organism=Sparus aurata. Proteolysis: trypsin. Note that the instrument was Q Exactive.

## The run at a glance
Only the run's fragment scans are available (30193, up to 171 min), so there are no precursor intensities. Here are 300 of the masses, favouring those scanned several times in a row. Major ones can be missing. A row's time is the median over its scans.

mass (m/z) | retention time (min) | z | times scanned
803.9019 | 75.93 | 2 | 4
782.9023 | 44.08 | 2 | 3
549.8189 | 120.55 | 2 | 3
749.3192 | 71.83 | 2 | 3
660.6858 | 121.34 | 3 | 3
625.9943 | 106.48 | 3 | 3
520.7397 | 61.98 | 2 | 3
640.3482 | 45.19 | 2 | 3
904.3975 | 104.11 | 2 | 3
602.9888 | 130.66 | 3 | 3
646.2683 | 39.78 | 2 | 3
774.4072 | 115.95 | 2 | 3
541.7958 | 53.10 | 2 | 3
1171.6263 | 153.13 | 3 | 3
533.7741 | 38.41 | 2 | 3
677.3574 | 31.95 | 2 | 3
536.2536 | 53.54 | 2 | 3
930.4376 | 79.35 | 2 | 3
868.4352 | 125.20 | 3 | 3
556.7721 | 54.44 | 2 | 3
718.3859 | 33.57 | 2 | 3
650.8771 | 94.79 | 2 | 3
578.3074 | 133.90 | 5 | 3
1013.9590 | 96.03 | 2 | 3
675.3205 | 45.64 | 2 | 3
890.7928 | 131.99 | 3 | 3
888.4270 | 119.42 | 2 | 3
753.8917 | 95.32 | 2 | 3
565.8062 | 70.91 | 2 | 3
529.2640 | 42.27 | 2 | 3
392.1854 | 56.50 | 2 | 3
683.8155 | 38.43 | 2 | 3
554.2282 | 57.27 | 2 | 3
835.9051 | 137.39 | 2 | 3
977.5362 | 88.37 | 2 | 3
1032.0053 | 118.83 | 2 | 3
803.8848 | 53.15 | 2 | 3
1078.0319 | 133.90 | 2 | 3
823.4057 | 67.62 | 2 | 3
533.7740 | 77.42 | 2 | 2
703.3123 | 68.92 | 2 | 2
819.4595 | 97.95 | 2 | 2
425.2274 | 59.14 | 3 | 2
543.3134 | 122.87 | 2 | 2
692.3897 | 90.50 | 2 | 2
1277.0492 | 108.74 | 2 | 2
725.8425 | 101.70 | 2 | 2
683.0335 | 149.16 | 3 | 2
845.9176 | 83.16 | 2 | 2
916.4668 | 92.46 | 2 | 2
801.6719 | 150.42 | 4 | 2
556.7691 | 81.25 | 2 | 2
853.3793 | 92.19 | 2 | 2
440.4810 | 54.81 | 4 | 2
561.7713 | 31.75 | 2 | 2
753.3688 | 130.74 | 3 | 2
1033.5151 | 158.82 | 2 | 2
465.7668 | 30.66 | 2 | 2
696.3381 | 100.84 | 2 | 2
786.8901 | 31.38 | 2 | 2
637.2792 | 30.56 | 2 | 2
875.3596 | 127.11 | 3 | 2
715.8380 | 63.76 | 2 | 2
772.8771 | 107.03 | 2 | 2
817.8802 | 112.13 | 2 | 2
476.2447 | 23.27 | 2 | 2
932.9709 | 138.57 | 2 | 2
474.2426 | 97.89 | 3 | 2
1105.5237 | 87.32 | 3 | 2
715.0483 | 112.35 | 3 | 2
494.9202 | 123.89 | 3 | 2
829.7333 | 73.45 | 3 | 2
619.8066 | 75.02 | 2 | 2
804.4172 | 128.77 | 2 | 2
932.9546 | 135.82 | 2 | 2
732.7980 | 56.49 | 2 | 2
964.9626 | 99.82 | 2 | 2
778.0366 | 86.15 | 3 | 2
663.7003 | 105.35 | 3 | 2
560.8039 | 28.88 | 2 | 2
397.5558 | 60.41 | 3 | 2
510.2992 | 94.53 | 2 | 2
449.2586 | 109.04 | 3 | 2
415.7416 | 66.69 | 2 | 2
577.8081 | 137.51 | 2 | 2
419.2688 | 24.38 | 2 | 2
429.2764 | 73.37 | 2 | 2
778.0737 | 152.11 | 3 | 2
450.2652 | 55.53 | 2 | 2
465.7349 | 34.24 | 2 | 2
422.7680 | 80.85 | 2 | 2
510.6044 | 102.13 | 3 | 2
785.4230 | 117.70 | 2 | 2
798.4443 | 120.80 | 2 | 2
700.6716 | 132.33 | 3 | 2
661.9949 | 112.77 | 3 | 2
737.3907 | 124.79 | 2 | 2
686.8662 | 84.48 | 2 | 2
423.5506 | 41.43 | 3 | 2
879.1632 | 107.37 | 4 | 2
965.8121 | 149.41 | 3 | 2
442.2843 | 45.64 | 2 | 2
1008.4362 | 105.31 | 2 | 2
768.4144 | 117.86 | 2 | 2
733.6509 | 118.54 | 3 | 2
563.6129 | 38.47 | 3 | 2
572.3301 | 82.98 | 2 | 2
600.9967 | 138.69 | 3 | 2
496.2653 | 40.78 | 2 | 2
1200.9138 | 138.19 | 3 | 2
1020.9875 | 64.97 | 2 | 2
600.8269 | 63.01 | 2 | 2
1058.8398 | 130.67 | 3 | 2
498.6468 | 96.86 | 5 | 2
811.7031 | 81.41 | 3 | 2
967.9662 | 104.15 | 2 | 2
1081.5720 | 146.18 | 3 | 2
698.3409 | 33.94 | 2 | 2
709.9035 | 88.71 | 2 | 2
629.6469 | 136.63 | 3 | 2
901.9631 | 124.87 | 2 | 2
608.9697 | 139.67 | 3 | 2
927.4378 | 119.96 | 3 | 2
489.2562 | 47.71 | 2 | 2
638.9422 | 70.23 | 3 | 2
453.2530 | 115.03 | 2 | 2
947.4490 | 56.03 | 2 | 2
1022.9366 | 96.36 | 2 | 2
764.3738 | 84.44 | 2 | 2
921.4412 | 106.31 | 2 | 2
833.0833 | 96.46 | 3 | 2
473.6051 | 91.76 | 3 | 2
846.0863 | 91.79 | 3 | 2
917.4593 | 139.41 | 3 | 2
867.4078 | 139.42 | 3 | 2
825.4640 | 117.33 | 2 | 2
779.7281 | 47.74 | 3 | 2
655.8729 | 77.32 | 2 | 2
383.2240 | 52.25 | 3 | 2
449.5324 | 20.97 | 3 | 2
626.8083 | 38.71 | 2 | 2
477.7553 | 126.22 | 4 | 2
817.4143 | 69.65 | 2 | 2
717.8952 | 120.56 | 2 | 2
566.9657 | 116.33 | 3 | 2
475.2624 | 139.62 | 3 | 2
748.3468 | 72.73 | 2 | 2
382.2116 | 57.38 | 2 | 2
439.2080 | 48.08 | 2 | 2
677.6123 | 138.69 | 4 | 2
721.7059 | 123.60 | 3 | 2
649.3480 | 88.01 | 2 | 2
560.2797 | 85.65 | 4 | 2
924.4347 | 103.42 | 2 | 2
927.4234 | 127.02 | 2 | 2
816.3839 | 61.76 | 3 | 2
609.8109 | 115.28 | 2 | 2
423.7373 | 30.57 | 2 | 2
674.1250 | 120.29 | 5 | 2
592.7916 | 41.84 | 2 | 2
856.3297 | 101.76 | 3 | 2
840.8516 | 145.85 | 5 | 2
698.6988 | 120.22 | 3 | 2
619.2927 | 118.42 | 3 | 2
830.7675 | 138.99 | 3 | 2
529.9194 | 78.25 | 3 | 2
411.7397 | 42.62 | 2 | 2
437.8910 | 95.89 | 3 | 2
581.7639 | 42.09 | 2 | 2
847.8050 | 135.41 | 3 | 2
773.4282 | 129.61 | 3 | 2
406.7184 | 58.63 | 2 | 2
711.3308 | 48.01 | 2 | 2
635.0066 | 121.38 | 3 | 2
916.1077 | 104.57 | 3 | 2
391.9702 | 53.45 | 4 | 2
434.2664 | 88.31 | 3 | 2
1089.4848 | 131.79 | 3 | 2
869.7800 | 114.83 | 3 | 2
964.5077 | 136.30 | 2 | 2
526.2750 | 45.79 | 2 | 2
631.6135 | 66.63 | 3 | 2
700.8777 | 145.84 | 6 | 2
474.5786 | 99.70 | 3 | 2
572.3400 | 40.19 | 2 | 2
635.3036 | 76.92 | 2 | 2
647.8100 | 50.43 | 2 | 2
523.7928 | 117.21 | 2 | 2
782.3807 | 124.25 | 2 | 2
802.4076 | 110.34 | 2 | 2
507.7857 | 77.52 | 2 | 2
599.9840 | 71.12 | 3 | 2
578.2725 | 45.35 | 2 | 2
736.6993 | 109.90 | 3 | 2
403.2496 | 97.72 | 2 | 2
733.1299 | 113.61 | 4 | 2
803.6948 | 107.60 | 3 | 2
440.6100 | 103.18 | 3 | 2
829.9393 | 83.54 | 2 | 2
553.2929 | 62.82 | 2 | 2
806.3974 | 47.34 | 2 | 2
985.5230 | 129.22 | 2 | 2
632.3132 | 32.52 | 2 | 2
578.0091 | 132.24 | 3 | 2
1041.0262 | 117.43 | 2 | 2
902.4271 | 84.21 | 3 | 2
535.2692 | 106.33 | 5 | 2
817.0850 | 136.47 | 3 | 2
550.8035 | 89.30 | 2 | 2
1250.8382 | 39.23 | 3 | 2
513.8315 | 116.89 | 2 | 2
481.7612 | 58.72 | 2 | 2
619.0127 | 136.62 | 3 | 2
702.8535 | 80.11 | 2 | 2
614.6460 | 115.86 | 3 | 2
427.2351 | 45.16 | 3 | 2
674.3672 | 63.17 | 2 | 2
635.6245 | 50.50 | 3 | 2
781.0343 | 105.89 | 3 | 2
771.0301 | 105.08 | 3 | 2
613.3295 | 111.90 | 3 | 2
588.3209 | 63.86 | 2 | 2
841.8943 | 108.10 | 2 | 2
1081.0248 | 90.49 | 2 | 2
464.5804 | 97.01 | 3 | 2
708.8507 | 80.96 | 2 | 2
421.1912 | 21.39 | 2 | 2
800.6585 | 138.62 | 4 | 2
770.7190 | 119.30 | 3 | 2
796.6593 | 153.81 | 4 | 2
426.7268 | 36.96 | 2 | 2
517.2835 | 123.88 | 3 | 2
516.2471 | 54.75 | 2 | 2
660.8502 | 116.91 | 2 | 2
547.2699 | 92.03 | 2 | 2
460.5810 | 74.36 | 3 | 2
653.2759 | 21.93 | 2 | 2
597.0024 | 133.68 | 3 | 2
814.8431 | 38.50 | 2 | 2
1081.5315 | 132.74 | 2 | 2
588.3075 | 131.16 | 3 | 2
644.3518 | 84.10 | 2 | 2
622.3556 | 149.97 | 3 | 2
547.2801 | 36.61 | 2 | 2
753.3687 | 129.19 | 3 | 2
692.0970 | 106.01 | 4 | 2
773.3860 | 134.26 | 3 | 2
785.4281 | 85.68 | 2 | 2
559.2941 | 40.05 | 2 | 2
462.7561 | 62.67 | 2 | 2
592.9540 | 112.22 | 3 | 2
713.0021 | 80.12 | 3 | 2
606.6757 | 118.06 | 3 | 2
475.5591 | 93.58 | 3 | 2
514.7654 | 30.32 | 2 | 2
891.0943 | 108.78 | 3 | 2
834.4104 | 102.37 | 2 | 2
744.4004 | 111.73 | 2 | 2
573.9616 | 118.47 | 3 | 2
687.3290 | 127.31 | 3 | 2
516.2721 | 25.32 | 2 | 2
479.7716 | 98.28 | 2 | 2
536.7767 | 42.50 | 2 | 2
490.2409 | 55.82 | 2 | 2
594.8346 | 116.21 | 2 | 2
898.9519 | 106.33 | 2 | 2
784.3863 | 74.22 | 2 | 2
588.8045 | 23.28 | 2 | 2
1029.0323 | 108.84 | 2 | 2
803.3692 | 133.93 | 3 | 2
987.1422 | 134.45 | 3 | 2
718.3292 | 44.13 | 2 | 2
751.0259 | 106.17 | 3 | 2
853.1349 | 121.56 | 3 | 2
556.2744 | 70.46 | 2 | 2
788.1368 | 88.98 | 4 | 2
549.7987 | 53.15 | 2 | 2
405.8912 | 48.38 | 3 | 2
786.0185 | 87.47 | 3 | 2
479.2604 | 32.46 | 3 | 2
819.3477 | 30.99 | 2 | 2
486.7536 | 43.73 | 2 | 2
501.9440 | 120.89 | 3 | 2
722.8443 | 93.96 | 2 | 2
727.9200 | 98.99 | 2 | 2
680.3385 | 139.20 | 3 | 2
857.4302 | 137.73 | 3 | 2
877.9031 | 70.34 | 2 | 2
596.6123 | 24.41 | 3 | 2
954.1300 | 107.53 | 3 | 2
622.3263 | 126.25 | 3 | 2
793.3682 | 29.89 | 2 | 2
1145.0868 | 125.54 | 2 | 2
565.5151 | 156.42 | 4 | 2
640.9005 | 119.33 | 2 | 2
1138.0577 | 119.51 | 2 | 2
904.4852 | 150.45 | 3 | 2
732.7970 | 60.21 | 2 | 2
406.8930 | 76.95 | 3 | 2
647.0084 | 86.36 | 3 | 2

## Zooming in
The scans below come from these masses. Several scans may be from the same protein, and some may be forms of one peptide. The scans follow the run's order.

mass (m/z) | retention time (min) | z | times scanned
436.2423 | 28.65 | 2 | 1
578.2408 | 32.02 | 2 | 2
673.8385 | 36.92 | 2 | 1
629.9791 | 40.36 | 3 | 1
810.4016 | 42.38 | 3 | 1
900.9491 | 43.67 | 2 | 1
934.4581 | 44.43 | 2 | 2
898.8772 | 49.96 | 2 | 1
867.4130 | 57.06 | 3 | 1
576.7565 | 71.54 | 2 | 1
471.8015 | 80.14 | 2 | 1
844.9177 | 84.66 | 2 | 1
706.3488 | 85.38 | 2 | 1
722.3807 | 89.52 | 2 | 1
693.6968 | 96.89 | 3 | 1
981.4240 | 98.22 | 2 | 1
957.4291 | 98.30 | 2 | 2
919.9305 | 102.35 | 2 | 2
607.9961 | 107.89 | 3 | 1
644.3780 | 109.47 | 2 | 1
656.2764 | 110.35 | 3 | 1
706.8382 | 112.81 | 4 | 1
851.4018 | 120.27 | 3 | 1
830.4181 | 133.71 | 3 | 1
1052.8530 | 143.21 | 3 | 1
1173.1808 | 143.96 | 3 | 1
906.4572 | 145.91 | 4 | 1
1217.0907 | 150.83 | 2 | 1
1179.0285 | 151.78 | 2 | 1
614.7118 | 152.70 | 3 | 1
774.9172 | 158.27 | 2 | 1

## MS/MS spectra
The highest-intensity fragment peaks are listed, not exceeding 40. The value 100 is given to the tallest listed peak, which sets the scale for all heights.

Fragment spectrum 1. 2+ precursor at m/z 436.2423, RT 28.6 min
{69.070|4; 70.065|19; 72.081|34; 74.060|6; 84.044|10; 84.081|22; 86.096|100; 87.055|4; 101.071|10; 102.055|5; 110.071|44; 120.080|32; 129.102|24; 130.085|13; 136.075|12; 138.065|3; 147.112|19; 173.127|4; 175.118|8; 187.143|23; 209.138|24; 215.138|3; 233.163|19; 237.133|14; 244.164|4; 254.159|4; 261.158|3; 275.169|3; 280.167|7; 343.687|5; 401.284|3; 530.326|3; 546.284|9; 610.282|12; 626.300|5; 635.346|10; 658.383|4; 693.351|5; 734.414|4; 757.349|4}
Proposed peptide: HVFGQGVK [confident]
From: Coronin (coro1a, A0A671Y936)
Labelled peaks: {"72.081": "immonium V", "84.044": "immonium Q-NH3", "84.081": "immonium K-NH3", "101.071": "immonium Q", "110.071": "immonium H", "120.080": "immonium F", "129.102": "y1-H2O+", "130.085": "y1-NH3+", "147.112": "y1+", "209.138": "a2+", "237.133": "b2+", "626.300": "b6+", "635.346": "y6+", "734.414": "y7+"}

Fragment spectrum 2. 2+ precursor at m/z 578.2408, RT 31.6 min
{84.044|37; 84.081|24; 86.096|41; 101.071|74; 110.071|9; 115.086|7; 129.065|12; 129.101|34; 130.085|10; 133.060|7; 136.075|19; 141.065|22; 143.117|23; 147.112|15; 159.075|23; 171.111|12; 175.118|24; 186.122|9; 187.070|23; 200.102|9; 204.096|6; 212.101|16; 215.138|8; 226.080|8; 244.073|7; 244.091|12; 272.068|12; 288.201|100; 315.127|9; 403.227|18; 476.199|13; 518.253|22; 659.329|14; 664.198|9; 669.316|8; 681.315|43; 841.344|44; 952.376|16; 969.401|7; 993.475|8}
Proposed peptide: ADQC[Carbamidomethyl]YDDIR [confident]
From: Coronin (coro1a, A0A671Y936)
Labelled peaks: {"84.044": "immonium Q-NH3", "86.096": "immonium L/I", "101.071": "immonium Q", "136.075": "immonium Y", "159.075": "a2+", "175.118": "y1+", "187.070": "b2+", "244.091": "int(DQ)", "288.201": "y2+", "315.127": "b3+", "403.227": "y3+", "476.199": "y7-H2O++", "518.253": "y4+", "681.315": "y5+", "841.344": "y6+", "952.376": "y7-NH3+", "969.401": "y7+"}

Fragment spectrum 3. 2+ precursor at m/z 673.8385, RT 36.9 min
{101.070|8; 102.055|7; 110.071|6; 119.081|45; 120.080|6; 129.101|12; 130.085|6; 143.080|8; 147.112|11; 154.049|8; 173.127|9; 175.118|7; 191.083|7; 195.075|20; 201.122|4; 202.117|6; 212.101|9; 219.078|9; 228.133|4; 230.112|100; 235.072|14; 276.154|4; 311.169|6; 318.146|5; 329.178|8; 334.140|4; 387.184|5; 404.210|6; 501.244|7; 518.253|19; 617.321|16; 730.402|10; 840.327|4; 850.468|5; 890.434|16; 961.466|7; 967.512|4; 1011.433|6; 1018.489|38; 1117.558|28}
Proposed peptide: TQVGAC[Carbamidomethyl]IVNQEK [confident]
From: Deoxycytidylate deaminase (LOC115581070, A0A671W2G8)
Labelled peaks: {"101.070": "immonium Q", "102.055": "immonium E", "129.101": "y1-H2O+", "130.085": "y1-NH3+", "147.112": "y1+", "202.117": "a2+", "212.101": "b2-H2O+", "228.133": "int(QV)", "230.112": "b2+", "276.154": "y2+", "311.169": "b3-H2O+", "329.178": "b3+", "387.184": "y3-NH3+", "404.210": "y3+", "518.253": "y4+", "617.321": "y5+", "730.402": "y6+", "890.434": "y7+", "961.466": "y8+", "1018.489": "y9+", "1117.558": "y10+"}

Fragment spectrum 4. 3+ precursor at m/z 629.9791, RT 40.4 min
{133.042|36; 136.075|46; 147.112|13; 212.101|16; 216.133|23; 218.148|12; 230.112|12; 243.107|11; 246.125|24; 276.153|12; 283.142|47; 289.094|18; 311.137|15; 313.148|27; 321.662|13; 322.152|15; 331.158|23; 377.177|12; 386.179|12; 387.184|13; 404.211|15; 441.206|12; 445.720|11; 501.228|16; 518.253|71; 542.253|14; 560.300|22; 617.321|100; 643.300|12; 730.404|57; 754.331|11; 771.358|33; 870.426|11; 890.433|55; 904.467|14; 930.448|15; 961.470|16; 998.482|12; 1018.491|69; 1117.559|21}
Against scan 3, the neutral mass is about 541.25 Da heavier. Shared peaks include scan 3's y3+, y4+, y5+, y6+, y7+, y8+, y9+ and y10+. Moved by the same mass: that scan's b2+ to 771.358 (b7+ here), b3+ to 870.426 (b8+ here).
Proposed peptide: SKDPNTQVGAC[Carbamidomethyl]IVNQEK [confident]
From: Deoxycytidylate deaminase (LOC115581070, A0A671W2G8)
Labelled peaks: {"133.042": "immonium C(cam)", "147.112": "y1+", "212.101": "int(PN)", "216.133": "b2+", "230.112": "int(TQ)", "243.107": "int(NQ)", "276.153": "y2+", "289.094": "int(GAC[Carbamidomethyl])", "313.148": "b3-H2O+", "322.152": "b6++", "331.158": "b3+", "377.177": "b7-H2O++", "386.179": "b7++", "387.184": "y3-NH3+", "404.211": "y3+", "441.206": "int(PNTQ)", "445.720": "y7++", "501.228": "y4-NH3+", "518.253": "y4+", "542.253": "b5+", "617.321": "y5+", "643.300": "b6+", "730.404": "y6+", "754.331": "b7-NH3+", "771.358": "b7+", "870.426": "b8+", "890.433": "y7+", "961.470": "y8+", "998.482": "b10+", "1018.491": "y9+", "1117.559": "y10+"}

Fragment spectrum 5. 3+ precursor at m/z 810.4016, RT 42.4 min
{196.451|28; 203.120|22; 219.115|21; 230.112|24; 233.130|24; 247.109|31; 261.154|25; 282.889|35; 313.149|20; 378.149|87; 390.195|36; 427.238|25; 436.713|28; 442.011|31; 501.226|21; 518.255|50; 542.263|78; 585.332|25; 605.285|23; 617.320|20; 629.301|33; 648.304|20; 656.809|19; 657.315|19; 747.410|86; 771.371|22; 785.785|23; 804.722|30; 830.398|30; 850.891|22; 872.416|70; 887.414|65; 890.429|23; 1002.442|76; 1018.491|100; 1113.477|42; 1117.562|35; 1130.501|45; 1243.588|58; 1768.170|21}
Compared with scan 4, the neutral mass is about 541.27 Da heavier. Shared peaks include that scan's y4+, y5+, y7+, y9+ and y10+. Moved by the same mass, divided by the ion's charge: that scan's b3+ to 872.416 (b8+ here), b7++ to 656.809 (b12++ here).
Proposed peptide: RAAQN[Deamidated]SKDPNTQVGAC[Carbamidomethyl]IVNQEK [fairly confident]
From: Deoxycytidylate deaminase (LOC115581070, A0A671W2G8)
Labelled peaks: {"313.149": "int(PNT)", "427.238": "b4+", "436.713": "b8++", "501.226": "y4-NH3+", "518.255": "y4+", "542.263": "b5+", "617.320": "y5+", "629.301": "b6+", "648.304": "b12-NH3++", "656.809": "b12++", "657.315": "b12++ isotope", "804.722": "parent-NH3+++", "872.416": "b8+", "890.429": "y7+", "1018.491": "y9+", "1117.562": "y10+"}

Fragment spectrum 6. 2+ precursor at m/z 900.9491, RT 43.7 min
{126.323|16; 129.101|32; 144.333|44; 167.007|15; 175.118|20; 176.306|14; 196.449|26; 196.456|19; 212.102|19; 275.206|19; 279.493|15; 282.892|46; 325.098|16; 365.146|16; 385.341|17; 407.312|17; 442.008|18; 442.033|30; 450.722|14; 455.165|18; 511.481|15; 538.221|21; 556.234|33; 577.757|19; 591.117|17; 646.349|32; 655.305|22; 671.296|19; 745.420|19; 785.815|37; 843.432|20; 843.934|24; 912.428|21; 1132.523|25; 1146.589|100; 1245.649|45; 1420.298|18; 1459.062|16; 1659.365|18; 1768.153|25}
Proposed peptide: DPNTQVGAC[Carbamidomethyl]IVNQEKK [fairly confident]
From: Deoxycytidylate deaminase (LOC115581070, A0A671W2G8)
Labelled peaks: {"129.101": "y1-H2O+", "275.206": "y2+", "538.221": "b5-H2O+", "556.234": "b5+", "646.349": "y5+", "655.305": "b6+", "745.420": "y6+", "843.432": "y15++", "843.934": "y15++ isotope", "1146.589": "y10+", "1245.649": "y11+"}

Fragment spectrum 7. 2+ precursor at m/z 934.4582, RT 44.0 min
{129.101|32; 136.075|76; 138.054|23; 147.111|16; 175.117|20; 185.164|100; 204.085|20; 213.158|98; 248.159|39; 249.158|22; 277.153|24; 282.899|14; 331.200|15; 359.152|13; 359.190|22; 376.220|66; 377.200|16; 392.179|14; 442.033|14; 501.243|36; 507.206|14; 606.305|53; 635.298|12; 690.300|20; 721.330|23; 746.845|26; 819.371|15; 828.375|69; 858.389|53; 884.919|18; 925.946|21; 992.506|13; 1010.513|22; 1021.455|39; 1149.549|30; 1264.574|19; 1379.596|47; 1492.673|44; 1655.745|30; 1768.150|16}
Proposed peptide: VIYLDDKYHDTQETK [confident]
From: Deoxycytidylate deaminase (LOC115581070, A0A671W2G8)
Labelled peaks: {"129.101": "y1-H2O+", "136.075": "immonium Y", "147.111": "y1+", "185.164": "a2+", "213.158": "b2+", "248.159": "y2+", "249.158": "int(IY-CO)", "277.153": "int(IY)", "359.152": "int(DDK)", "359.190": "y3-H2O+", "376.220": "b3+", "377.200": "y3+", "392.179": "int(YLD)", "507.206": "int(YLDD)", "606.305": "y5+", "690.300": "y11++", "721.330": "y6+", "746.845": "y12++", "819.371": "y13-H2O++", "828.375": "y13++", "858.389": "y7+", "884.919": "y14++", "992.506": "b8-H2O+", "1010.513": "b8+", "1021.455": "y8+", "1149.549": "y9+", "1264.574": "y10+", "1379.596": "y11+", "1492.673": "y12+", "1655.745": "y13+"}

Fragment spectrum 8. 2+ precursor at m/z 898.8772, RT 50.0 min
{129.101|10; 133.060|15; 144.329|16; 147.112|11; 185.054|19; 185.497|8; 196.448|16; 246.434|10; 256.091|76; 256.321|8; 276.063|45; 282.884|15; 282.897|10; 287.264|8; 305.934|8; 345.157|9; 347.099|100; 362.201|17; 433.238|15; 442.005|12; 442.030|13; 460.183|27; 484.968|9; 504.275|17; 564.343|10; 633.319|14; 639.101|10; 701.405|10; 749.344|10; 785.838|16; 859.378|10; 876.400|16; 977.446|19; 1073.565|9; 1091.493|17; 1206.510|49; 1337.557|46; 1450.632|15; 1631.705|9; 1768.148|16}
Proposed peptide: DC[Carbamidomethyl]ALMDNTQDEAASQK [confident]
From: poly(ADP-ribose) glycohydrolase (PARG, A0A671Y3X9)
Labelled peaks: {"129.101": "y1-H2O+", "147.112": "y1+", "276.063": "b2+", "345.157": "int(C[Carbamidomethyl]AL)", "347.099": "b3+", "362.201": "y3+", "433.238": "y4+", "460.183": "b4+", "504.275": "y5+", "633.319": "y6+", "859.378": "y8-NH3+", "876.400": "y8+", "977.446": "y9+", "1091.493": "y10+", "1206.510": "y11+", "1337.557": "y12+", "1450.632": "y13+"}

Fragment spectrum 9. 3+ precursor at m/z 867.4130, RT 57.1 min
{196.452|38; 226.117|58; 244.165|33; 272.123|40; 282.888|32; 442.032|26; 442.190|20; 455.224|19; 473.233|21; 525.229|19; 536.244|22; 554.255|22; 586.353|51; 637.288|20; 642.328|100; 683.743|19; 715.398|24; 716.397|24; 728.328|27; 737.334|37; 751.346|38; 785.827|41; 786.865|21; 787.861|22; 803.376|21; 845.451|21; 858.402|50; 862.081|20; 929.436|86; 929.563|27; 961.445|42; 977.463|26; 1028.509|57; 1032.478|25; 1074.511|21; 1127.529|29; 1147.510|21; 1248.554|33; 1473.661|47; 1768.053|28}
Proposed peptide: APQVDLHSEPPSADGAVASEPNAGQR [fairly confident]
From: DNA replication licensing factor MCM4 (MCM4, A0A671UPS9)
Labelled peaks: {"525.229": "int(PPSADG)", "642.328": "y6+", "751.346": "b15++", "786.865": "b16++", "803.376": "y17-H2O++", "858.402": "y8+", "929.436": "y9+", "977.463": "b9+", "1028.509": "y10+", "1074.511": "b10+"}

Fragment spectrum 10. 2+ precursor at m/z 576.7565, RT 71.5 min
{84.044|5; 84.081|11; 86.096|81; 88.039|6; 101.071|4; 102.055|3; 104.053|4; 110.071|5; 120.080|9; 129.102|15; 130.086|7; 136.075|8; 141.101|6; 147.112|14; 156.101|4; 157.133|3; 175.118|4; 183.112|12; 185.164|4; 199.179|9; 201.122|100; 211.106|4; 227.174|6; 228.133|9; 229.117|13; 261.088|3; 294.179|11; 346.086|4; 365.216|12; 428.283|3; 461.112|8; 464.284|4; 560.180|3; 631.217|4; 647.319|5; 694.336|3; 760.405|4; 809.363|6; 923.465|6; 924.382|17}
Proposed peptide: DLDDDDVAFK [confident]
From: Translation machinery associated 7 homolog (tma7, A0A671UFT7)
Labelled peaks: {"84.081": "immonium K-NH3", "86.096": "immonium L/I", "88.039": "a1+", "120.080": "immonium F", "129.102": "y1-H2O+", "130.086": "y1-NH3+", "147.112": "y1+", "201.122": "a2+", "211.106": "b2-H2O+", "229.117": "b2+", "294.179": "y2+", "346.086": "int(DDD)", "365.216": "y3+", "461.112": "int(DDDD)", "464.284": "y4+", "694.336": "y6+", "809.363": "y7+", "924.382": "y8+"}

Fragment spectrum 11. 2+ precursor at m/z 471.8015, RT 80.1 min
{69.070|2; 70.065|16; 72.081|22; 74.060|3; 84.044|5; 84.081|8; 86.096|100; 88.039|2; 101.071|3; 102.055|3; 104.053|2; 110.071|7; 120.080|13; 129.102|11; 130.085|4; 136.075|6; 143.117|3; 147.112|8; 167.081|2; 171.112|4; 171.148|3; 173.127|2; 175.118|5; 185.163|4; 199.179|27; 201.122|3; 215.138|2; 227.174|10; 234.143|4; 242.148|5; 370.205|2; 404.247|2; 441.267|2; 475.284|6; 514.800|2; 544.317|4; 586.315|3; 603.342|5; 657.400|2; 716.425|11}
Proposed peptide: LIIQAGISK [confident]
From: Deoxycytidylate deaminase (LOC115581070, A0A671W2G8)
Labelled peaks: {"84.044": "immonium Q-NH3", "84.081": "immonium K-NH3", "86.096": "immonium L/I", "101.071": "immonium Q", "129.102": "y1-H2O+", "130.085": "y1-NH3+", "143.117": "int(GI-CO)", "147.112": "y1+", "171.112": "int(GI)", "173.127": "int(IS-CO)", "199.179": "a2+", "201.122": "int(IS)", "227.174": "b2+", "234.143": "y2+", "242.148": "int(IQ)", "370.205": "int(IQAG)", "404.247": "y4+", "475.284": "y5+", "586.315": "y6-NH3+", "603.342": "y6+", "716.425": "y7+"}

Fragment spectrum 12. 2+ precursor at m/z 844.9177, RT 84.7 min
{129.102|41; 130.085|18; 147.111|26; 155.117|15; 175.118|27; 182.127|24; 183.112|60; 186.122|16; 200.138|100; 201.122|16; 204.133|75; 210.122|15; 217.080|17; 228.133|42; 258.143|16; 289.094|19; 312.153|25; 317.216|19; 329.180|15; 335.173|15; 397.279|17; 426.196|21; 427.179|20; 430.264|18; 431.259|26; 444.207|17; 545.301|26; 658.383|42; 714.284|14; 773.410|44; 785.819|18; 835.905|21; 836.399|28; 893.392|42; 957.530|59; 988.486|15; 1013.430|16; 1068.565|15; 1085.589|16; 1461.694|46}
Proposed peptide: QVTDC[Carbamidomethyl]QLADLNNIGK [confident]
From: Cytosol aminopeptidase (LAP3, A0A671YJU8)
Labelled peaks: {"129.102": "y1-H2O+", "130.085": "y1-NH3+", "147.111": "y1+", "183.112": "int(VT-H2O)", "186.122": "y2-H2O+", "200.138": "a2+", "201.122": "int(VT)", "204.133": "y2+", "210.122": "b2-H2O+", "217.080": "int(TD)", "228.133": "b2+", "289.094": "int(C[Carbamidomethyl]Q)", "312.153": "b3-NH3+", "317.216": "y3+", "329.180": "b3+", "426.196": "b4-H2O+", "427.179": "b4-NH3+", "431.259": "y4+", "444.207": "b4+", "545.301": "y5+", "658.383": "y6+", "714.284": "b6-H2O+", "773.410": "y7+", "835.905": "parent-H2O++", "836.399": "parent-NH3++", "957.530": "y9+", "1013.430": "b9-H2O+", "1068.565": "y10-NH3+", "1085.589": "y10+", "1461.694": "y13+"}

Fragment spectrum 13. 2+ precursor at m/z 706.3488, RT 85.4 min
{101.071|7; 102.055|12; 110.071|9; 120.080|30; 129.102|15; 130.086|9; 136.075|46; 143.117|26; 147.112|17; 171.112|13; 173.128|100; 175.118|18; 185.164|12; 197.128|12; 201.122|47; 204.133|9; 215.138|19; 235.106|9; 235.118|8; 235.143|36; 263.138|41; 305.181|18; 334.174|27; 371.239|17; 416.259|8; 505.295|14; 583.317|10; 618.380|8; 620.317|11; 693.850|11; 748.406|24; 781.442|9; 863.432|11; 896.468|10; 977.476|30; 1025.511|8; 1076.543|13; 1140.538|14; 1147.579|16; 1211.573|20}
Proposed peptide: SLADEDYLTVTGK [confident]
From: DNA replication licensing factor MCM4 (MCM4, A0A671UPS9)
Labelled peaks: {"102.055": "immonium E", "129.102": "y1-H2O+", "130.086": "y1-NH3+", "136.075": "immonium Y", "147.112": "y1+", "173.128": "a2+", "197.128": "int(LT-H2O)", "201.122": "b2+", "204.133": "y2+", "215.138": "int(LT)", "305.181": "y3+", "505.295": "y5+", "618.380": "y6+", "781.442": "y7+", "896.468": "y8+", "1025.511": "y9+", "1140.538": "y10+", "1211.573": "y11+"}
Probable co-eluting peptide: VYAVNDGFQGLAR (2+), giving y1+ 175.118, b2+ 263.138, b3+ 334.174, y4+ 416.259, y7+ 748.406, y8+ 863.432, y9+ 977.476, y10+ 1076.543, y11+ 1147.579

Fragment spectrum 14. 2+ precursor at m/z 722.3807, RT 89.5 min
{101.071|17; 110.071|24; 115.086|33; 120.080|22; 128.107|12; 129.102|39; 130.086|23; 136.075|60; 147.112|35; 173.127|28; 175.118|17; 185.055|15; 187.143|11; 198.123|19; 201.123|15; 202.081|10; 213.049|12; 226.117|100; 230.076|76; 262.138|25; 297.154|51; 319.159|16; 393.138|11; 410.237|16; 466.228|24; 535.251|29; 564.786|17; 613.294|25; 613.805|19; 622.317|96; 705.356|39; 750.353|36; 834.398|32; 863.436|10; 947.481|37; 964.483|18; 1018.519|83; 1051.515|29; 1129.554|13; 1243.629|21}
Proposed peptide: VTPQALEGIC[Carbamidomethyl]LDK [confident]
From: Uncharacterized LOC115594137 (si:dkey-250d21.1, A0A671VPK0)
Labelled peaks: {"101.071": "immonium Q", "129.102": "y1-H2O+", "130.086": "y1-NH3+", "147.112": "y1+", "173.127": "a2+", "198.123": "int(PQ-CO)", "201.123": "b2+", "226.117": "int(PQ)", "262.138": "y2+", "297.154": "int(PQA)", "410.237": "int(PQAL)", "535.251": "y4+", "564.786": "y10-H2O++", "613.805": "y11-NH3++", "622.317": "y11++", "705.356": "y6+", "834.398": "y7+", "947.481": "y8+", "1018.519": "y9+", "1051.515": "b10-H2O+", "1129.554": "y10-NH3+", "1243.629": "y11+"}

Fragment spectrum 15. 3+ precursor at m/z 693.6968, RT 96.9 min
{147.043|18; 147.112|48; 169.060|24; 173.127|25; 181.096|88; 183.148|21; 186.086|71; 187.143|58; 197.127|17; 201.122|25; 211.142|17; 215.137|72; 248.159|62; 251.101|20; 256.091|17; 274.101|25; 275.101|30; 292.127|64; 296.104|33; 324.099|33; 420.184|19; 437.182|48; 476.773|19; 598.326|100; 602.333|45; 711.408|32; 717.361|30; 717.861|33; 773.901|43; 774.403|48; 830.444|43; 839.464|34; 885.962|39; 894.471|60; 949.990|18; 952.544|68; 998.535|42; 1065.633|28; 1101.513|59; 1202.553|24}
Proposed peptide: YQQLLDDLRGQSETAITK [fairly confident]
From: DNA replication licensing factor MCM4 (MCM4, A0A671UPS9)
Labelled peaks: {"147.112": "y1+", "248.159": "y2+", "275.101": "b2-NH3+", "292.127": "b2+", "420.184": "b3+", "602.333": "y11++", "717.361": "y13++", "717.861": "y13++ isotope", "773.901": "y14++", "774.403": "y14++ isotope", "830.444": "y15++", "885.962": "y16-NH3++", "894.471": "y16++", "949.990": "y17-NH3++"}

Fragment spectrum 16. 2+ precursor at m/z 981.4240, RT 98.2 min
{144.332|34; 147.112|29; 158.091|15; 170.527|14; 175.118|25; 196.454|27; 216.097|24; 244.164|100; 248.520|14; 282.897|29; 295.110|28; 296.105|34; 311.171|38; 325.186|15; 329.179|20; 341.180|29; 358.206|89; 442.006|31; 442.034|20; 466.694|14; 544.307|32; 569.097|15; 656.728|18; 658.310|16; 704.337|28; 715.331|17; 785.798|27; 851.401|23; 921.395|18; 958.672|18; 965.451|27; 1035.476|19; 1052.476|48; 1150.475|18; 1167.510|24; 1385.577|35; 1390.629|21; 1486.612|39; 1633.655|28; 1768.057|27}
Proposed peptide: ISQM[Oxidation]TW[Dioxidation]DSNFC[Carbamidomethyl]SVNPK [fairly confident]
From: Coronin (coro1a, A0A671Y936)
Labelled peaks: {"147.112": "y1+", "216.097": "int(SQ)", "244.164": "y2+", "311.171": "b3-H2O+", "329.179": "b3+", "341.180": "y3-NH3+", "358.206": "y3+", "544.307": "y5+", "704.337": "y6+", "851.401": "y7+", "965.451": "y8+", "1052.476": "y9+", "1150.475": "y10-NH3+", "1167.510": "y10+", "1385.577": "y11+", "1486.612": "y12+", "1633.655": "y13+"}

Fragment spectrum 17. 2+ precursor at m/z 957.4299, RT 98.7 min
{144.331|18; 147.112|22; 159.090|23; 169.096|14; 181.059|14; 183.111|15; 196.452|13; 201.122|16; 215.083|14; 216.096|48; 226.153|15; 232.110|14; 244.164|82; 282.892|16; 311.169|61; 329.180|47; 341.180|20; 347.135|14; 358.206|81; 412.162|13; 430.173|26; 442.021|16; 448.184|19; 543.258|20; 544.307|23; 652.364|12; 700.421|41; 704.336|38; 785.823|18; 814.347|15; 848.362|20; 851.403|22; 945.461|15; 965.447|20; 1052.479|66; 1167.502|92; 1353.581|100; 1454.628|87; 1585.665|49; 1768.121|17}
Against scan 16, the neutral mass is about 47.99 Da lighter. Recurring here: that scan's y2+, y3+, y5+, y6+, y7+, y8+, y9+ and y10+. Shifted by that mass: that scan's y13+ to 1585.665.
Proposed peptide: ISQMTWDSNFC[Carbamidomethyl]SVNPK [confident]
From: Coronin (coro1a, A0A671Y936)
Labelled peaks: {"147.112": "y1+", "159.090": "immonium W", "183.111": "b2-H2O+", "201.122": "b2+", "216.096": "int(SQ)", "226.153": "y2-H2O+", "244.164": "y2+", "311.169": "b3-H2O+", "329.180": "b3+", "341.180": "y3-NH3+", "347.135": "int(SQM)", "358.206": "y3+", "448.184": "int(SQMT)", "543.258": "b5-H2O+", "544.307": "y5+", "704.336": "y6+", "848.362": "y14-H2O++", "851.403": "y7+", "965.447": "y8+", "1052.479": "y9+", "1167.502": "y10+", "1353.581": "y11+", "1454.628": "y12+", "1585.665": "y13+"}

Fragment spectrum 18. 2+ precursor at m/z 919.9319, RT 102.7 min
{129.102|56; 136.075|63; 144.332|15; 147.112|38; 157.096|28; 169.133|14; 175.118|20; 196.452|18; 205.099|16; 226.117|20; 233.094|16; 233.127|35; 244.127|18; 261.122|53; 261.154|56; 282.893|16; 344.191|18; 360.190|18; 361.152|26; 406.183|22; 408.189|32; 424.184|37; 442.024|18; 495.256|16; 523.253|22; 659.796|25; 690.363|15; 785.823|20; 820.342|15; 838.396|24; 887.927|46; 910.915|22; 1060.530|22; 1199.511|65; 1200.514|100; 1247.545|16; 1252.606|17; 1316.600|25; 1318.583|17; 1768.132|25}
Proposed peptide: YPYVC[Carbamidomethyl]HAELNAIM[Oxidation]NK [confident]
From: Deoxycytidylate deaminase (LOC115581070, A0A671W2G8)
Labelled peaks: {"129.102": "y1-H2O+", "136.075": "immonium Y", "147.112": "y1+", "233.127": "a2+", "244.127": "y2-NH3+", "261.122": "b2+", "261.154": "y2+", "344.191": "y3-CH4SO+", "360.190": "int(PYV)", "408.189": "y3+", "424.184": "b3+", "495.256": "a4+", "523.253": "b4+", "659.796": "b11++", "820.342": "b6+", "838.396": "y14++", "887.927": "parent-CH4SO++", "910.915": "parent-H2O++", "1247.545": "b10+", "1252.606": "y11-CH4SO+", "1316.600": "y11+", "1318.583": "b11+"}

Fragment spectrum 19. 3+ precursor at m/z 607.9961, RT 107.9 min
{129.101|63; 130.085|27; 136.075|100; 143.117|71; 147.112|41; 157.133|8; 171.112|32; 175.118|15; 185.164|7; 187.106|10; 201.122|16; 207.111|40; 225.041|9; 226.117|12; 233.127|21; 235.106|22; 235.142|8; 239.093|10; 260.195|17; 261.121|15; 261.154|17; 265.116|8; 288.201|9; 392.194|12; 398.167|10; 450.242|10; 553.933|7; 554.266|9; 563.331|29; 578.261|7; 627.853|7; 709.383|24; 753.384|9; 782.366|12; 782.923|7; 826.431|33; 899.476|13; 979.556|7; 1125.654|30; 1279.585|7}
Proposed peptide: AVSFYEPQLREEILK [confident]
From: Uncharacterized LOC115594137 (si:dkey-250d21.1, A0A671VPK0)
Labelled peaks: {"129.101": "y1-H2O+", "130.085": "y1-NH3+", "136.075": "immonium Y", "143.117": "a2+", "147.112": "y1+", "171.112": "b2+", "187.106": "int(VS)", "207.111": "int(SF-CO)", "226.117": "int(PQ)", "235.106": "int(SF)", "260.195": "y2+", "398.167": "int(SFY)", "563.331": "y9++", "627.853": "y10++", "709.383": "y11++", "753.384": "int(PQLREE)", "782.923": "y12++", "826.431": "y13++", "1125.654": "y9+"}

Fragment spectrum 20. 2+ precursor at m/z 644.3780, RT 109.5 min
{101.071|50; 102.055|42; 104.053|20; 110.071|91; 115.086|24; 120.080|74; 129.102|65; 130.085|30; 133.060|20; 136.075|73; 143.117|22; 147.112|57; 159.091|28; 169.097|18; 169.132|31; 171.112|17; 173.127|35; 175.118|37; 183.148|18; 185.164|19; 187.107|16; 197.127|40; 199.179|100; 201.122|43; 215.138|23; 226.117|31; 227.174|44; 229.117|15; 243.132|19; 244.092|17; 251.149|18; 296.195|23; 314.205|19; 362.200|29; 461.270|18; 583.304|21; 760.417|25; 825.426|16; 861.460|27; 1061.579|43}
Proposed peptide: LLSLTDALVSQK [confident]
From: Vir like m6A methyltransferase associated (VIRMA, A0A671UJ09)
Labelled peaks: {"101.071": "immonium Q", "129.102": "y1-H2O+", "130.085": "y1-NH3+", "147.112": "y1+", "199.179": "a2+", "227.174": "b2+", "296.195": "b3-H2O+", "314.205": "b3+", "362.200": "y3+", "461.270": "y4+", "760.417": "y7+", "861.460": "y8+", "1061.579": "y10+"}

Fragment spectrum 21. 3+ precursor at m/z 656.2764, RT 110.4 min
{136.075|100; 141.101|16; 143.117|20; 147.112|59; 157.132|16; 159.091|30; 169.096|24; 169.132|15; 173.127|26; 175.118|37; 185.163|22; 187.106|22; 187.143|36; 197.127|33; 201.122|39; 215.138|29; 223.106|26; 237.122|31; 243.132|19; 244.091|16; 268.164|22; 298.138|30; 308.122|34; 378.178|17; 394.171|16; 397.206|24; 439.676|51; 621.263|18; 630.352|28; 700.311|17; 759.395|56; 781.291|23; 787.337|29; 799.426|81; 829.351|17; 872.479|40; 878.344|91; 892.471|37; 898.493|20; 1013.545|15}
Proposed peptide: GC[Carbamidomethyl]TM[Oxidation]YVTLFPC[Carbamidomethyl]NEC[Carbamidomethyl]AK [fairly confident]
From: Deoxycytidylate deaminase (LOC115581070, A0A671W2G8)
Labelled peaks: {"136.075": "immonium Y", "147.112": "y1+", "201.122": "y2-NH3+", "378.178": "y3+", "439.676": "y7++", "621.263": "y5+", "781.291": "y6+", "878.344": "y7+"}
Probable co-eluting peptide: EDLDQVEPAVIEAQNAVK (3+), giving y6+ 630.352, b6+ 700.311, y7+ 759.395, b7+ 829.351, y8+ 872.479

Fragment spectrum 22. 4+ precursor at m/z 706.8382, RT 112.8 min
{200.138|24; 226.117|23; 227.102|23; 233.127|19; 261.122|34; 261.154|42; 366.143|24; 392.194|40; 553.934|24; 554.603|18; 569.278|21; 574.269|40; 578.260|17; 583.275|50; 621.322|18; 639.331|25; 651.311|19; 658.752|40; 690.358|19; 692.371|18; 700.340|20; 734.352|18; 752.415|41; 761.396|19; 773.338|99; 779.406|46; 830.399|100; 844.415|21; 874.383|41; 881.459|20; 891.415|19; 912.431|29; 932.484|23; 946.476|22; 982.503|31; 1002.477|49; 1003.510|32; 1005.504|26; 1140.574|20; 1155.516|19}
Proposed peptide: SADDRLDTKYPYVC[Carbamidomethyl]HAELNAIMNK [fairly confident]
From: Deoxycytidylate deaminase (LOC115581070, A0A671W2G8)
Labelled peaks: {"233.127": "int(YP-CO)", "261.122": "int(YP)", "261.154": "y2+", "392.194": "y3+", "553.934": "y14+++", "574.269": "b10-H2O++", "583.275": "b10++", "690.358": "y6+", "700.340": "y12++", "773.338": "b7+", "830.399": "y14++", "874.383": "b8+", "932.484": "y8+", "1002.477": "b9+", "1003.510": "y9+", "1140.574": "y10+"}

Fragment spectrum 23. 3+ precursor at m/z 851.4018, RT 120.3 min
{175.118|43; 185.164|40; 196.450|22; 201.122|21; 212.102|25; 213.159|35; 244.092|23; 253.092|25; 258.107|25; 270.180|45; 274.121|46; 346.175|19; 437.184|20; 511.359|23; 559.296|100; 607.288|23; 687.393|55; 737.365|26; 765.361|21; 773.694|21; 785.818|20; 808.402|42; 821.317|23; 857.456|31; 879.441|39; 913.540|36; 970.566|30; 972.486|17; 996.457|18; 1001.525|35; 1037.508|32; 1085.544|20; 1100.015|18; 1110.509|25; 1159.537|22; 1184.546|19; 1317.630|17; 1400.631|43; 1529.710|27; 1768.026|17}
Proposed peptide: KIVGIGYNC[Carbamidomethyl]M[Oxidation]PNGC[Carbamidomethyl]DGQLPWTR [fairly confident]
From: Deoxycytidylate deaminase (LOC115581070, A0A671W2G8)
Labelled peaks: {"175.118": "y1+", "270.180": "int(IVG)", "511.359": "b5+", "559.296": "y4+", "857.456": "y7+", "972.486": "y8+", "1400.631": "y12+"}

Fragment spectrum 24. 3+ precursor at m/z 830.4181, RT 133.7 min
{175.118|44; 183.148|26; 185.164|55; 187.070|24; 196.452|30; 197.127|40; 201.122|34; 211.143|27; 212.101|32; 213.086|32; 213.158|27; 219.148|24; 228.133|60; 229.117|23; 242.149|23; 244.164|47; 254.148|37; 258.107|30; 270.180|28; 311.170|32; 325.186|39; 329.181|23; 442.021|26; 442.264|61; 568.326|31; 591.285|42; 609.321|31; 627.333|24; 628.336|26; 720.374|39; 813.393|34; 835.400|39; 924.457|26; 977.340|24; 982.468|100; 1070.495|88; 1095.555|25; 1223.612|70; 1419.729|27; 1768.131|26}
Proposed peptide: none found

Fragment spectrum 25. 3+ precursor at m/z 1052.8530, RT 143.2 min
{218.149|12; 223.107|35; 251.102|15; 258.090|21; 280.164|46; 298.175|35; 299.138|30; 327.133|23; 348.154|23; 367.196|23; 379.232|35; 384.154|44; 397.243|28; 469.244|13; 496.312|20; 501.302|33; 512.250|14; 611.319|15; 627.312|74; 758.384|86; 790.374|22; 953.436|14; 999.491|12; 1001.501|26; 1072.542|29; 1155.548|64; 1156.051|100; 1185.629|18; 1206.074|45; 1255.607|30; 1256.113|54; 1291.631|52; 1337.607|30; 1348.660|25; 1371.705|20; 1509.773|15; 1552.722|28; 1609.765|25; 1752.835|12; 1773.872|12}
Proposed peptide: SYPLSVVTPSESC[Carbamidomethyl]GLAHWLAGSVPC[Carbamidomethyl]PSVAK [fairly confident]
From: Uncharacterized LOC115594137 (si:dkey-250d21.1, A0A671VPK0)
Labelled peaks: {"218.149": "y2+", "223.107": "a2+", "251.102": "b2+", "280.164": "int(PLS-H2O)", "298.175": "int(PLS)", "348.154": "b3+", "397.243": "int(PLSV)", "496.312": "int(PLSVV)", "501.302": "y5+", "758.384": "y7+", "1001.501": "y10+", "1072.542": "y11+", "1155.548": "y22++", "1156.051": "y22++ isotope", "1185.629": "y12+", "1206.074": "y23++", "1255.607": "y24++", "1256.113": "y24++ isotope", "1348.660": "y26++", "1371.705": "y13+"}

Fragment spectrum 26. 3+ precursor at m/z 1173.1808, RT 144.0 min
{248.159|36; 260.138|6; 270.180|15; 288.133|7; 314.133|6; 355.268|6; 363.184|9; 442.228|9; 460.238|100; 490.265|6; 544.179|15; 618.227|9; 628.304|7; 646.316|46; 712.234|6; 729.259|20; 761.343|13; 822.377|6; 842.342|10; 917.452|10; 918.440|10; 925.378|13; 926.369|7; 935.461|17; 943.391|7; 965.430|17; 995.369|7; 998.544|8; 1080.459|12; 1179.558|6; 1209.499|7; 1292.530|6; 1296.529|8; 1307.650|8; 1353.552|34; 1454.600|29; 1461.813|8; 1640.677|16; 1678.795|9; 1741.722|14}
Proposed peptide: IVGIGYNSMPNGC[Carbamidomethyl]DGQLTWTGSEDGFDWPDTK [fairly confident]
From: a variant or close relative of Deoxycytidylate deaminase (LOC115581070, A0A671W2G8)
Labelled peaks: {"248.159": "y2+", "260.138": "int(TW-CO)", "270.180": "b3+", "288.133": "int(TW)", "314.133": "int(PDT)", "363.184": "y3+", "442.228": "y4-H2O+", "460.238": "y4+", "544.179": "int(PNGC[Carbamidomethyl]D)", "628.304": "y5-H2O+", "646.316": "y5+", "761.343": "y6+", "917.452": "b9-H2O+", "918.440": "b9-NH3+", "935.461": "b9+", "965.430": "y8+", "1080.459": "y9+", "1209.499": "y10+", "1296.529": "y11+", "1353.552": "y12+", "1454.600": "y13+", "1640.677": "y14+", "1741.722": "y15+"}

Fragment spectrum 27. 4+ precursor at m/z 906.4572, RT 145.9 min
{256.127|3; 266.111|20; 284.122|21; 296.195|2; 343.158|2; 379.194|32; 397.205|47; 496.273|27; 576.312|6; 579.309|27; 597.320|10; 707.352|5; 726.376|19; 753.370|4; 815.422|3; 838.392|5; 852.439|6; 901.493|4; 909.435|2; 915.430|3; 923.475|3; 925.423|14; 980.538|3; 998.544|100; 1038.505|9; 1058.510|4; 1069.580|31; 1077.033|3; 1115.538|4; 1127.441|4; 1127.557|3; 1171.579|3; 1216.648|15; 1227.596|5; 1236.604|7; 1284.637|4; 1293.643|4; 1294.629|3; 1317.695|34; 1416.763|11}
Proposed peptide: EIVQDVTLHDLDVANARPQGGQDILSMMGQLMK [fairly confident]
From: RuvB-like helicase (RUVBL1, A0A671W2D9)
Labelled peaks: {"576.312": "y5+", "707.352": "y6+", "838.392": "y7+", "925.423": "y8+", "1038.505": "y9+", "1127.557": "y31+++", "1227.596": "b23-H2O++", "1236.604": "b23++", "1284.637": "b24-NH3++", "1294.629": "y24++"}

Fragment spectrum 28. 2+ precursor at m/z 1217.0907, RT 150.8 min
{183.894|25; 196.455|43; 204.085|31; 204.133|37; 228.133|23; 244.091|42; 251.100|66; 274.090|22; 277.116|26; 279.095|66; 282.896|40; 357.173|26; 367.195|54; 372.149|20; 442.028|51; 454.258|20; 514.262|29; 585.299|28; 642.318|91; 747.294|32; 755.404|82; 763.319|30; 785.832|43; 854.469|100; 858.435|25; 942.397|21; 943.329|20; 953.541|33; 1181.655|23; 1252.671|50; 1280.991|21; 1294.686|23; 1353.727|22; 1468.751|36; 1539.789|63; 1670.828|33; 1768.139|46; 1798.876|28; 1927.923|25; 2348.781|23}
Proposed peptide: DYLNEGAMADTADLVVLGAFYGK [confident]
From: DNA ligase (LIG3, A0A671V693)
Labelled peaks: {"204.133": "y2+", "228.133": "int(LN)", "244.091": "int(NE)", "251.100": "a2+", "279.095": "b2+", "357.173": "int(LNE)", "367.195": "y3+", "372.149": "int(NEGA)", "514.262": "y4+", "585.299": "y5+", "642.318": "y6+", "755.404": "y7+", "763.319": "b7+", "854.469": "y8+", "953.541": "y9+", "1181.655": "y11+", "1252.671": "y12+", "1353.727": "y13+", "1468.751": "y14+", "1539.789": "y15+", "1670.828": "y16+", "1798.876": "y18+", "1927.923": "y19+"}

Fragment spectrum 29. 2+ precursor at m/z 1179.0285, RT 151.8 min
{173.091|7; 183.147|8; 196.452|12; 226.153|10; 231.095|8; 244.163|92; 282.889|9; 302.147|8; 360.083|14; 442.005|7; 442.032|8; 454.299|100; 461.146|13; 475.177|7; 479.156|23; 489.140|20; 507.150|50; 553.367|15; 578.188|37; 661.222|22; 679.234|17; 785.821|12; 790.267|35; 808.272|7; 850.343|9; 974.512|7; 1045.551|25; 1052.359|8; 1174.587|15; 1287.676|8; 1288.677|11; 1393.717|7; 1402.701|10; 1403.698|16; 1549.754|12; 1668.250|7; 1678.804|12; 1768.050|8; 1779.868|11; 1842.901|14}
Proposed peptide: C[Pyro-carbamidomethyl]DTFATEFDLEAEEYVPLPK [leaning]
From: RuvB-like helicase (RUVBL1, A0A671W2D9), if the peptide is right
Labelled peaks: {"173.091": "int(AT)", "226.153": "y2-H2O+", "231.095": "int(TE)", "244.163": "y2+", "360.083": "b3+", "454.299": "y4+", "479.156": "a4+", "489.140": "b4-H2O+", "507.150": "b4+", "553.367": "y5+", "578.188": "b5+", "661.222": "b6-H2O+", "679.234": "b6+", "790.267": "b7-H2O+", "808.272": "b7+", "974.512": "y8+", "1045.551": "y9+", "1052.359": "b9-H2O+", "1174.587": "y10+", "1287.676": "y11+", "1288.677": "y11+ isotope", "1402.701": "y12+", "1403.698": "y12+ isotope", "1549.754": "y13+", "1678.804": "y14+", "1779.868": "y15+"}

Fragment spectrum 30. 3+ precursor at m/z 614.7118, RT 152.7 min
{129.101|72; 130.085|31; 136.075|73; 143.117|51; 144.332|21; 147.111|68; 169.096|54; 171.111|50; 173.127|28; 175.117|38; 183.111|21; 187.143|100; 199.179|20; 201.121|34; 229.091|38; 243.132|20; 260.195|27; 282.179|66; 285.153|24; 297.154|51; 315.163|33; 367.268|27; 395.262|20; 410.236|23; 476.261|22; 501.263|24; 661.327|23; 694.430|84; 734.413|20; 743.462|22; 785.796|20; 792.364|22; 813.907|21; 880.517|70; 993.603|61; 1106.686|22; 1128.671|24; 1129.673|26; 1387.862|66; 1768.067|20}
Proposed peptide: IGNGLPALILHEIQLLK [confident]
From: Bifunctional coenzyme A synthase (COASY, A0A671YIP6)
Labelled peaks: {"129.101": "y1-H2O+", "130.085": "y1-NH3+", "143.117": "a2+", "147.111": "y1+", "169.096": "int(PA)", "171.111": "b2+", "187.143": "y3++", "229.091": "int(GNG)", "243.132": "int(EI)", "260.195": "y2+", "282.179": "int(LPA)", "285.153": "b3+", "395.262": "int(LPAL)", "694.430": "y12++", "743.462": "y6+", "880.517": "y7+", "993.603": "y8+", "1106.686": "y9+", "1387.862": "y12+"}

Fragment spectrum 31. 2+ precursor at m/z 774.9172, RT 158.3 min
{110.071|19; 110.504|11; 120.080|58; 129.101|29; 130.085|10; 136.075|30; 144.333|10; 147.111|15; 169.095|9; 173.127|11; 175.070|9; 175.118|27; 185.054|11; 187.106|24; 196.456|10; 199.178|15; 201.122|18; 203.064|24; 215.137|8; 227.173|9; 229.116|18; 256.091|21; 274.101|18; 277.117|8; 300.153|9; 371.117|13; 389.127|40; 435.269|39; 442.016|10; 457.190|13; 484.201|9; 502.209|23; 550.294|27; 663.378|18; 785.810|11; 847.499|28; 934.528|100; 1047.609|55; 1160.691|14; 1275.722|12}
Proposed peptide: DSADLLSALLDFLR [confident]
From: Vir like m6A methyltransferase associated (VIRMA, A0A671UJ09)
Labelled peaks: {"120.080": "immonium F", "173.127": "int(LS-CO)", "175.070": "a2+", "175.118": "y1+", "185.054": "b2-H2O+", "199.178": "int(LL-CO)", "201.122": "int(LS)", "203.064": "b2+", "227.173": "int(LL)", "229.116": "int(DL)", "256.091": "b3-H2O+", "274.101": "b3+", "300.153": "int(ADL)", "371.117": "b4-H2O+", "389.127": "b4+", "435.269": "y3+", "484.201": "b5-H2O+", "502.209": "b5+", "550.294": "y4+", "663.378": "y5+", "847.499": "y7+", "934.528": "y8+", "1047.609": "y9+", "1160.691": "y10+", "1275.722": "y11+"}

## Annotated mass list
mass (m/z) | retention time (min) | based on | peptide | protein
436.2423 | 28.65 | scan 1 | HVFGQGVK | coro1a
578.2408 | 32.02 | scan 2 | ADQC[Carbamidomethyl]YDDIR | coro1a
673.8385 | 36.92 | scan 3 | TQVGAC[Carbamidomethyl]IVNQEK | Deoxycytidylate deaminase (A0A671W2G8)
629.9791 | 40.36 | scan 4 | SKDPNTQVGAC[Carbamidomethyl]IVNQEK | Deoxycytidylate deaminase (A0A671W2G8)
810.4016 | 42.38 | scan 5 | RAAQN[Deamidated]SKDPNTQVGAC[Carbamidomethyl]IVNQEK | Deoxycytidylate deaminase (A0A671W2G8)
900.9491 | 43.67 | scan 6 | DPNTQVGAC[Carbamidomethyl]IVNQEKK | Deoxycytidylate deaminase (A0A671W2G8)
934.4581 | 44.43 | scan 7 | VIYLDDKYHDTQETK | Deoxycytidylate deaminase (A0A671W2G8)
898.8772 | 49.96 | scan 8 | DC[Carbamidomethyl]ALMDNTQDEAASQK | PARG
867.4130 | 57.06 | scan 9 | APQVDLHSEPPSADGAVASEPNAGQR | MCM4
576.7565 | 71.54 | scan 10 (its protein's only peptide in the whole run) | DLDDDDVAFK | tma7 (rests on one peptide)
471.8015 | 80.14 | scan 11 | LIIQAGISK | Deoxycytidylate deaminase (A0A671W2G8)
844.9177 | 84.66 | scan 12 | QVTDC[Carbamidomethyl]QLADLNNIGK | LAP3
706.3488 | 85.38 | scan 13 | SLADEDYLTVTGK | MCM4
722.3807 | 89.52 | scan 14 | VTPQALEGIC[Carbamidomethyl]LDK | si:dkey-250d21.1
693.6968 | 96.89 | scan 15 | YQQLLDDLRGQSETAITK | MCM4
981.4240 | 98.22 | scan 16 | ISQM[Oxidation]TW[Dioxidation]DSNFC[Carbamidomethyl]SVNPK | coro1a
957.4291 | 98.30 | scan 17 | ISQMTWDSNFC[Carbamidomethyl]SVNPK | coro1a
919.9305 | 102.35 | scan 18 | YPYVC[Carbamidomethyl]HAELNAIM[Oxidation]NK | Deoxycytidylate deaminase (A0A671W2G8)
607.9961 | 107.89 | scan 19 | AVSFYEPQLREEILK | si:dkey-250d21.1
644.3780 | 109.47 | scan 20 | LLSLTDALVSQK | VIRMA
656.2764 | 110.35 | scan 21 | GC[Carbamidomethyl]TM[Oxidation]YVTLFPC[Carbamidomethyl]NEC[Carbamidomethyl]AK | Deoxycytidylate deaminase (A0A671W2G8)
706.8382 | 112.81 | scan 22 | SADDRLDTKYPYVC[Carbamidomethyl]HAELNAIMNK | Deoxycytidylate deaminase (A0A671W2G8)
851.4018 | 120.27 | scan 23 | KIVGIGYNC[Carbamidomethyl]M[Oxidation]PNGC[Carbamidomethyl]DGQLPWTR | Deoxycytidylate deaminase (A0A671W2G8)
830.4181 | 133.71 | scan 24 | not assigned | -
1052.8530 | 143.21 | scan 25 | SYPLSVVTPSESC[Carbamidomethyl]GLAHWLAGSVPC[Carbamidomethyl]PSVAK | si:dkey-250d21.1
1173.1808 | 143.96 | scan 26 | IVGIGYNSMPNGC[Carbamidomethyl]DGQLTWTGSEDGFDWPDTK | a variant or close relative of Deoxycytidylate deaminase (A0A671W2G8)
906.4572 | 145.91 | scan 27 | EIVQDVTLHDLDVANARPQGGQDILSMMGQLMK | RUVBL1
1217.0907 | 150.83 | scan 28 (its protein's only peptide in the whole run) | DYLNEGAMADTADLVVLGAFYGK | LIG3 (rests on one peptide)
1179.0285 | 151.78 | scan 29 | C[Pyro-carbamidomethyl]DTFATEFDLEAEEYVPLPK (uncertain) | RUVBL1, if the peptide is right
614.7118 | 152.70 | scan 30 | IGNGLPALILHEIQLLK | COASY
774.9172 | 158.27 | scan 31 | DSADLLSALLDFLR | VIRMA

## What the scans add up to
- Scans 1, 2, 16 and 17: 3 peptides of Coronin (coro1a, A0A671Y936). These scans cover residues 13-45 of its 457 residues.
- Scans 3, 4, 5, 6, 7, 11, 18, 21, 22, 23 and 26: 11 peptides of Deoxycytidylate deaminase (LOC115581070, A0A671W2G8) or of its close relatives.
- Scans 9, 13 and 15: 3 peptides of DNA replication licensing factor MCM4 (MCM4, A0A671UPS9). These scans cover residues 119-144, 815-832 and 841-853 of its 859 residues.
- Scans 14, 19 and 25: 3 peptides of Uncharacterized LOC115594137 (si:dkey-250d21.1, A0A671VPK0). These scans cover residues 1309-1321, 1542-1571 and 1982-1996 of its 2448 residues.
- Scans 20 and 31: 2 peptides of Vir like m6A methyltransferase associated (VIRMA, A0A671UJ09). These scans cover residues 1204-1215 and 1369-1382 of its 1811 residues.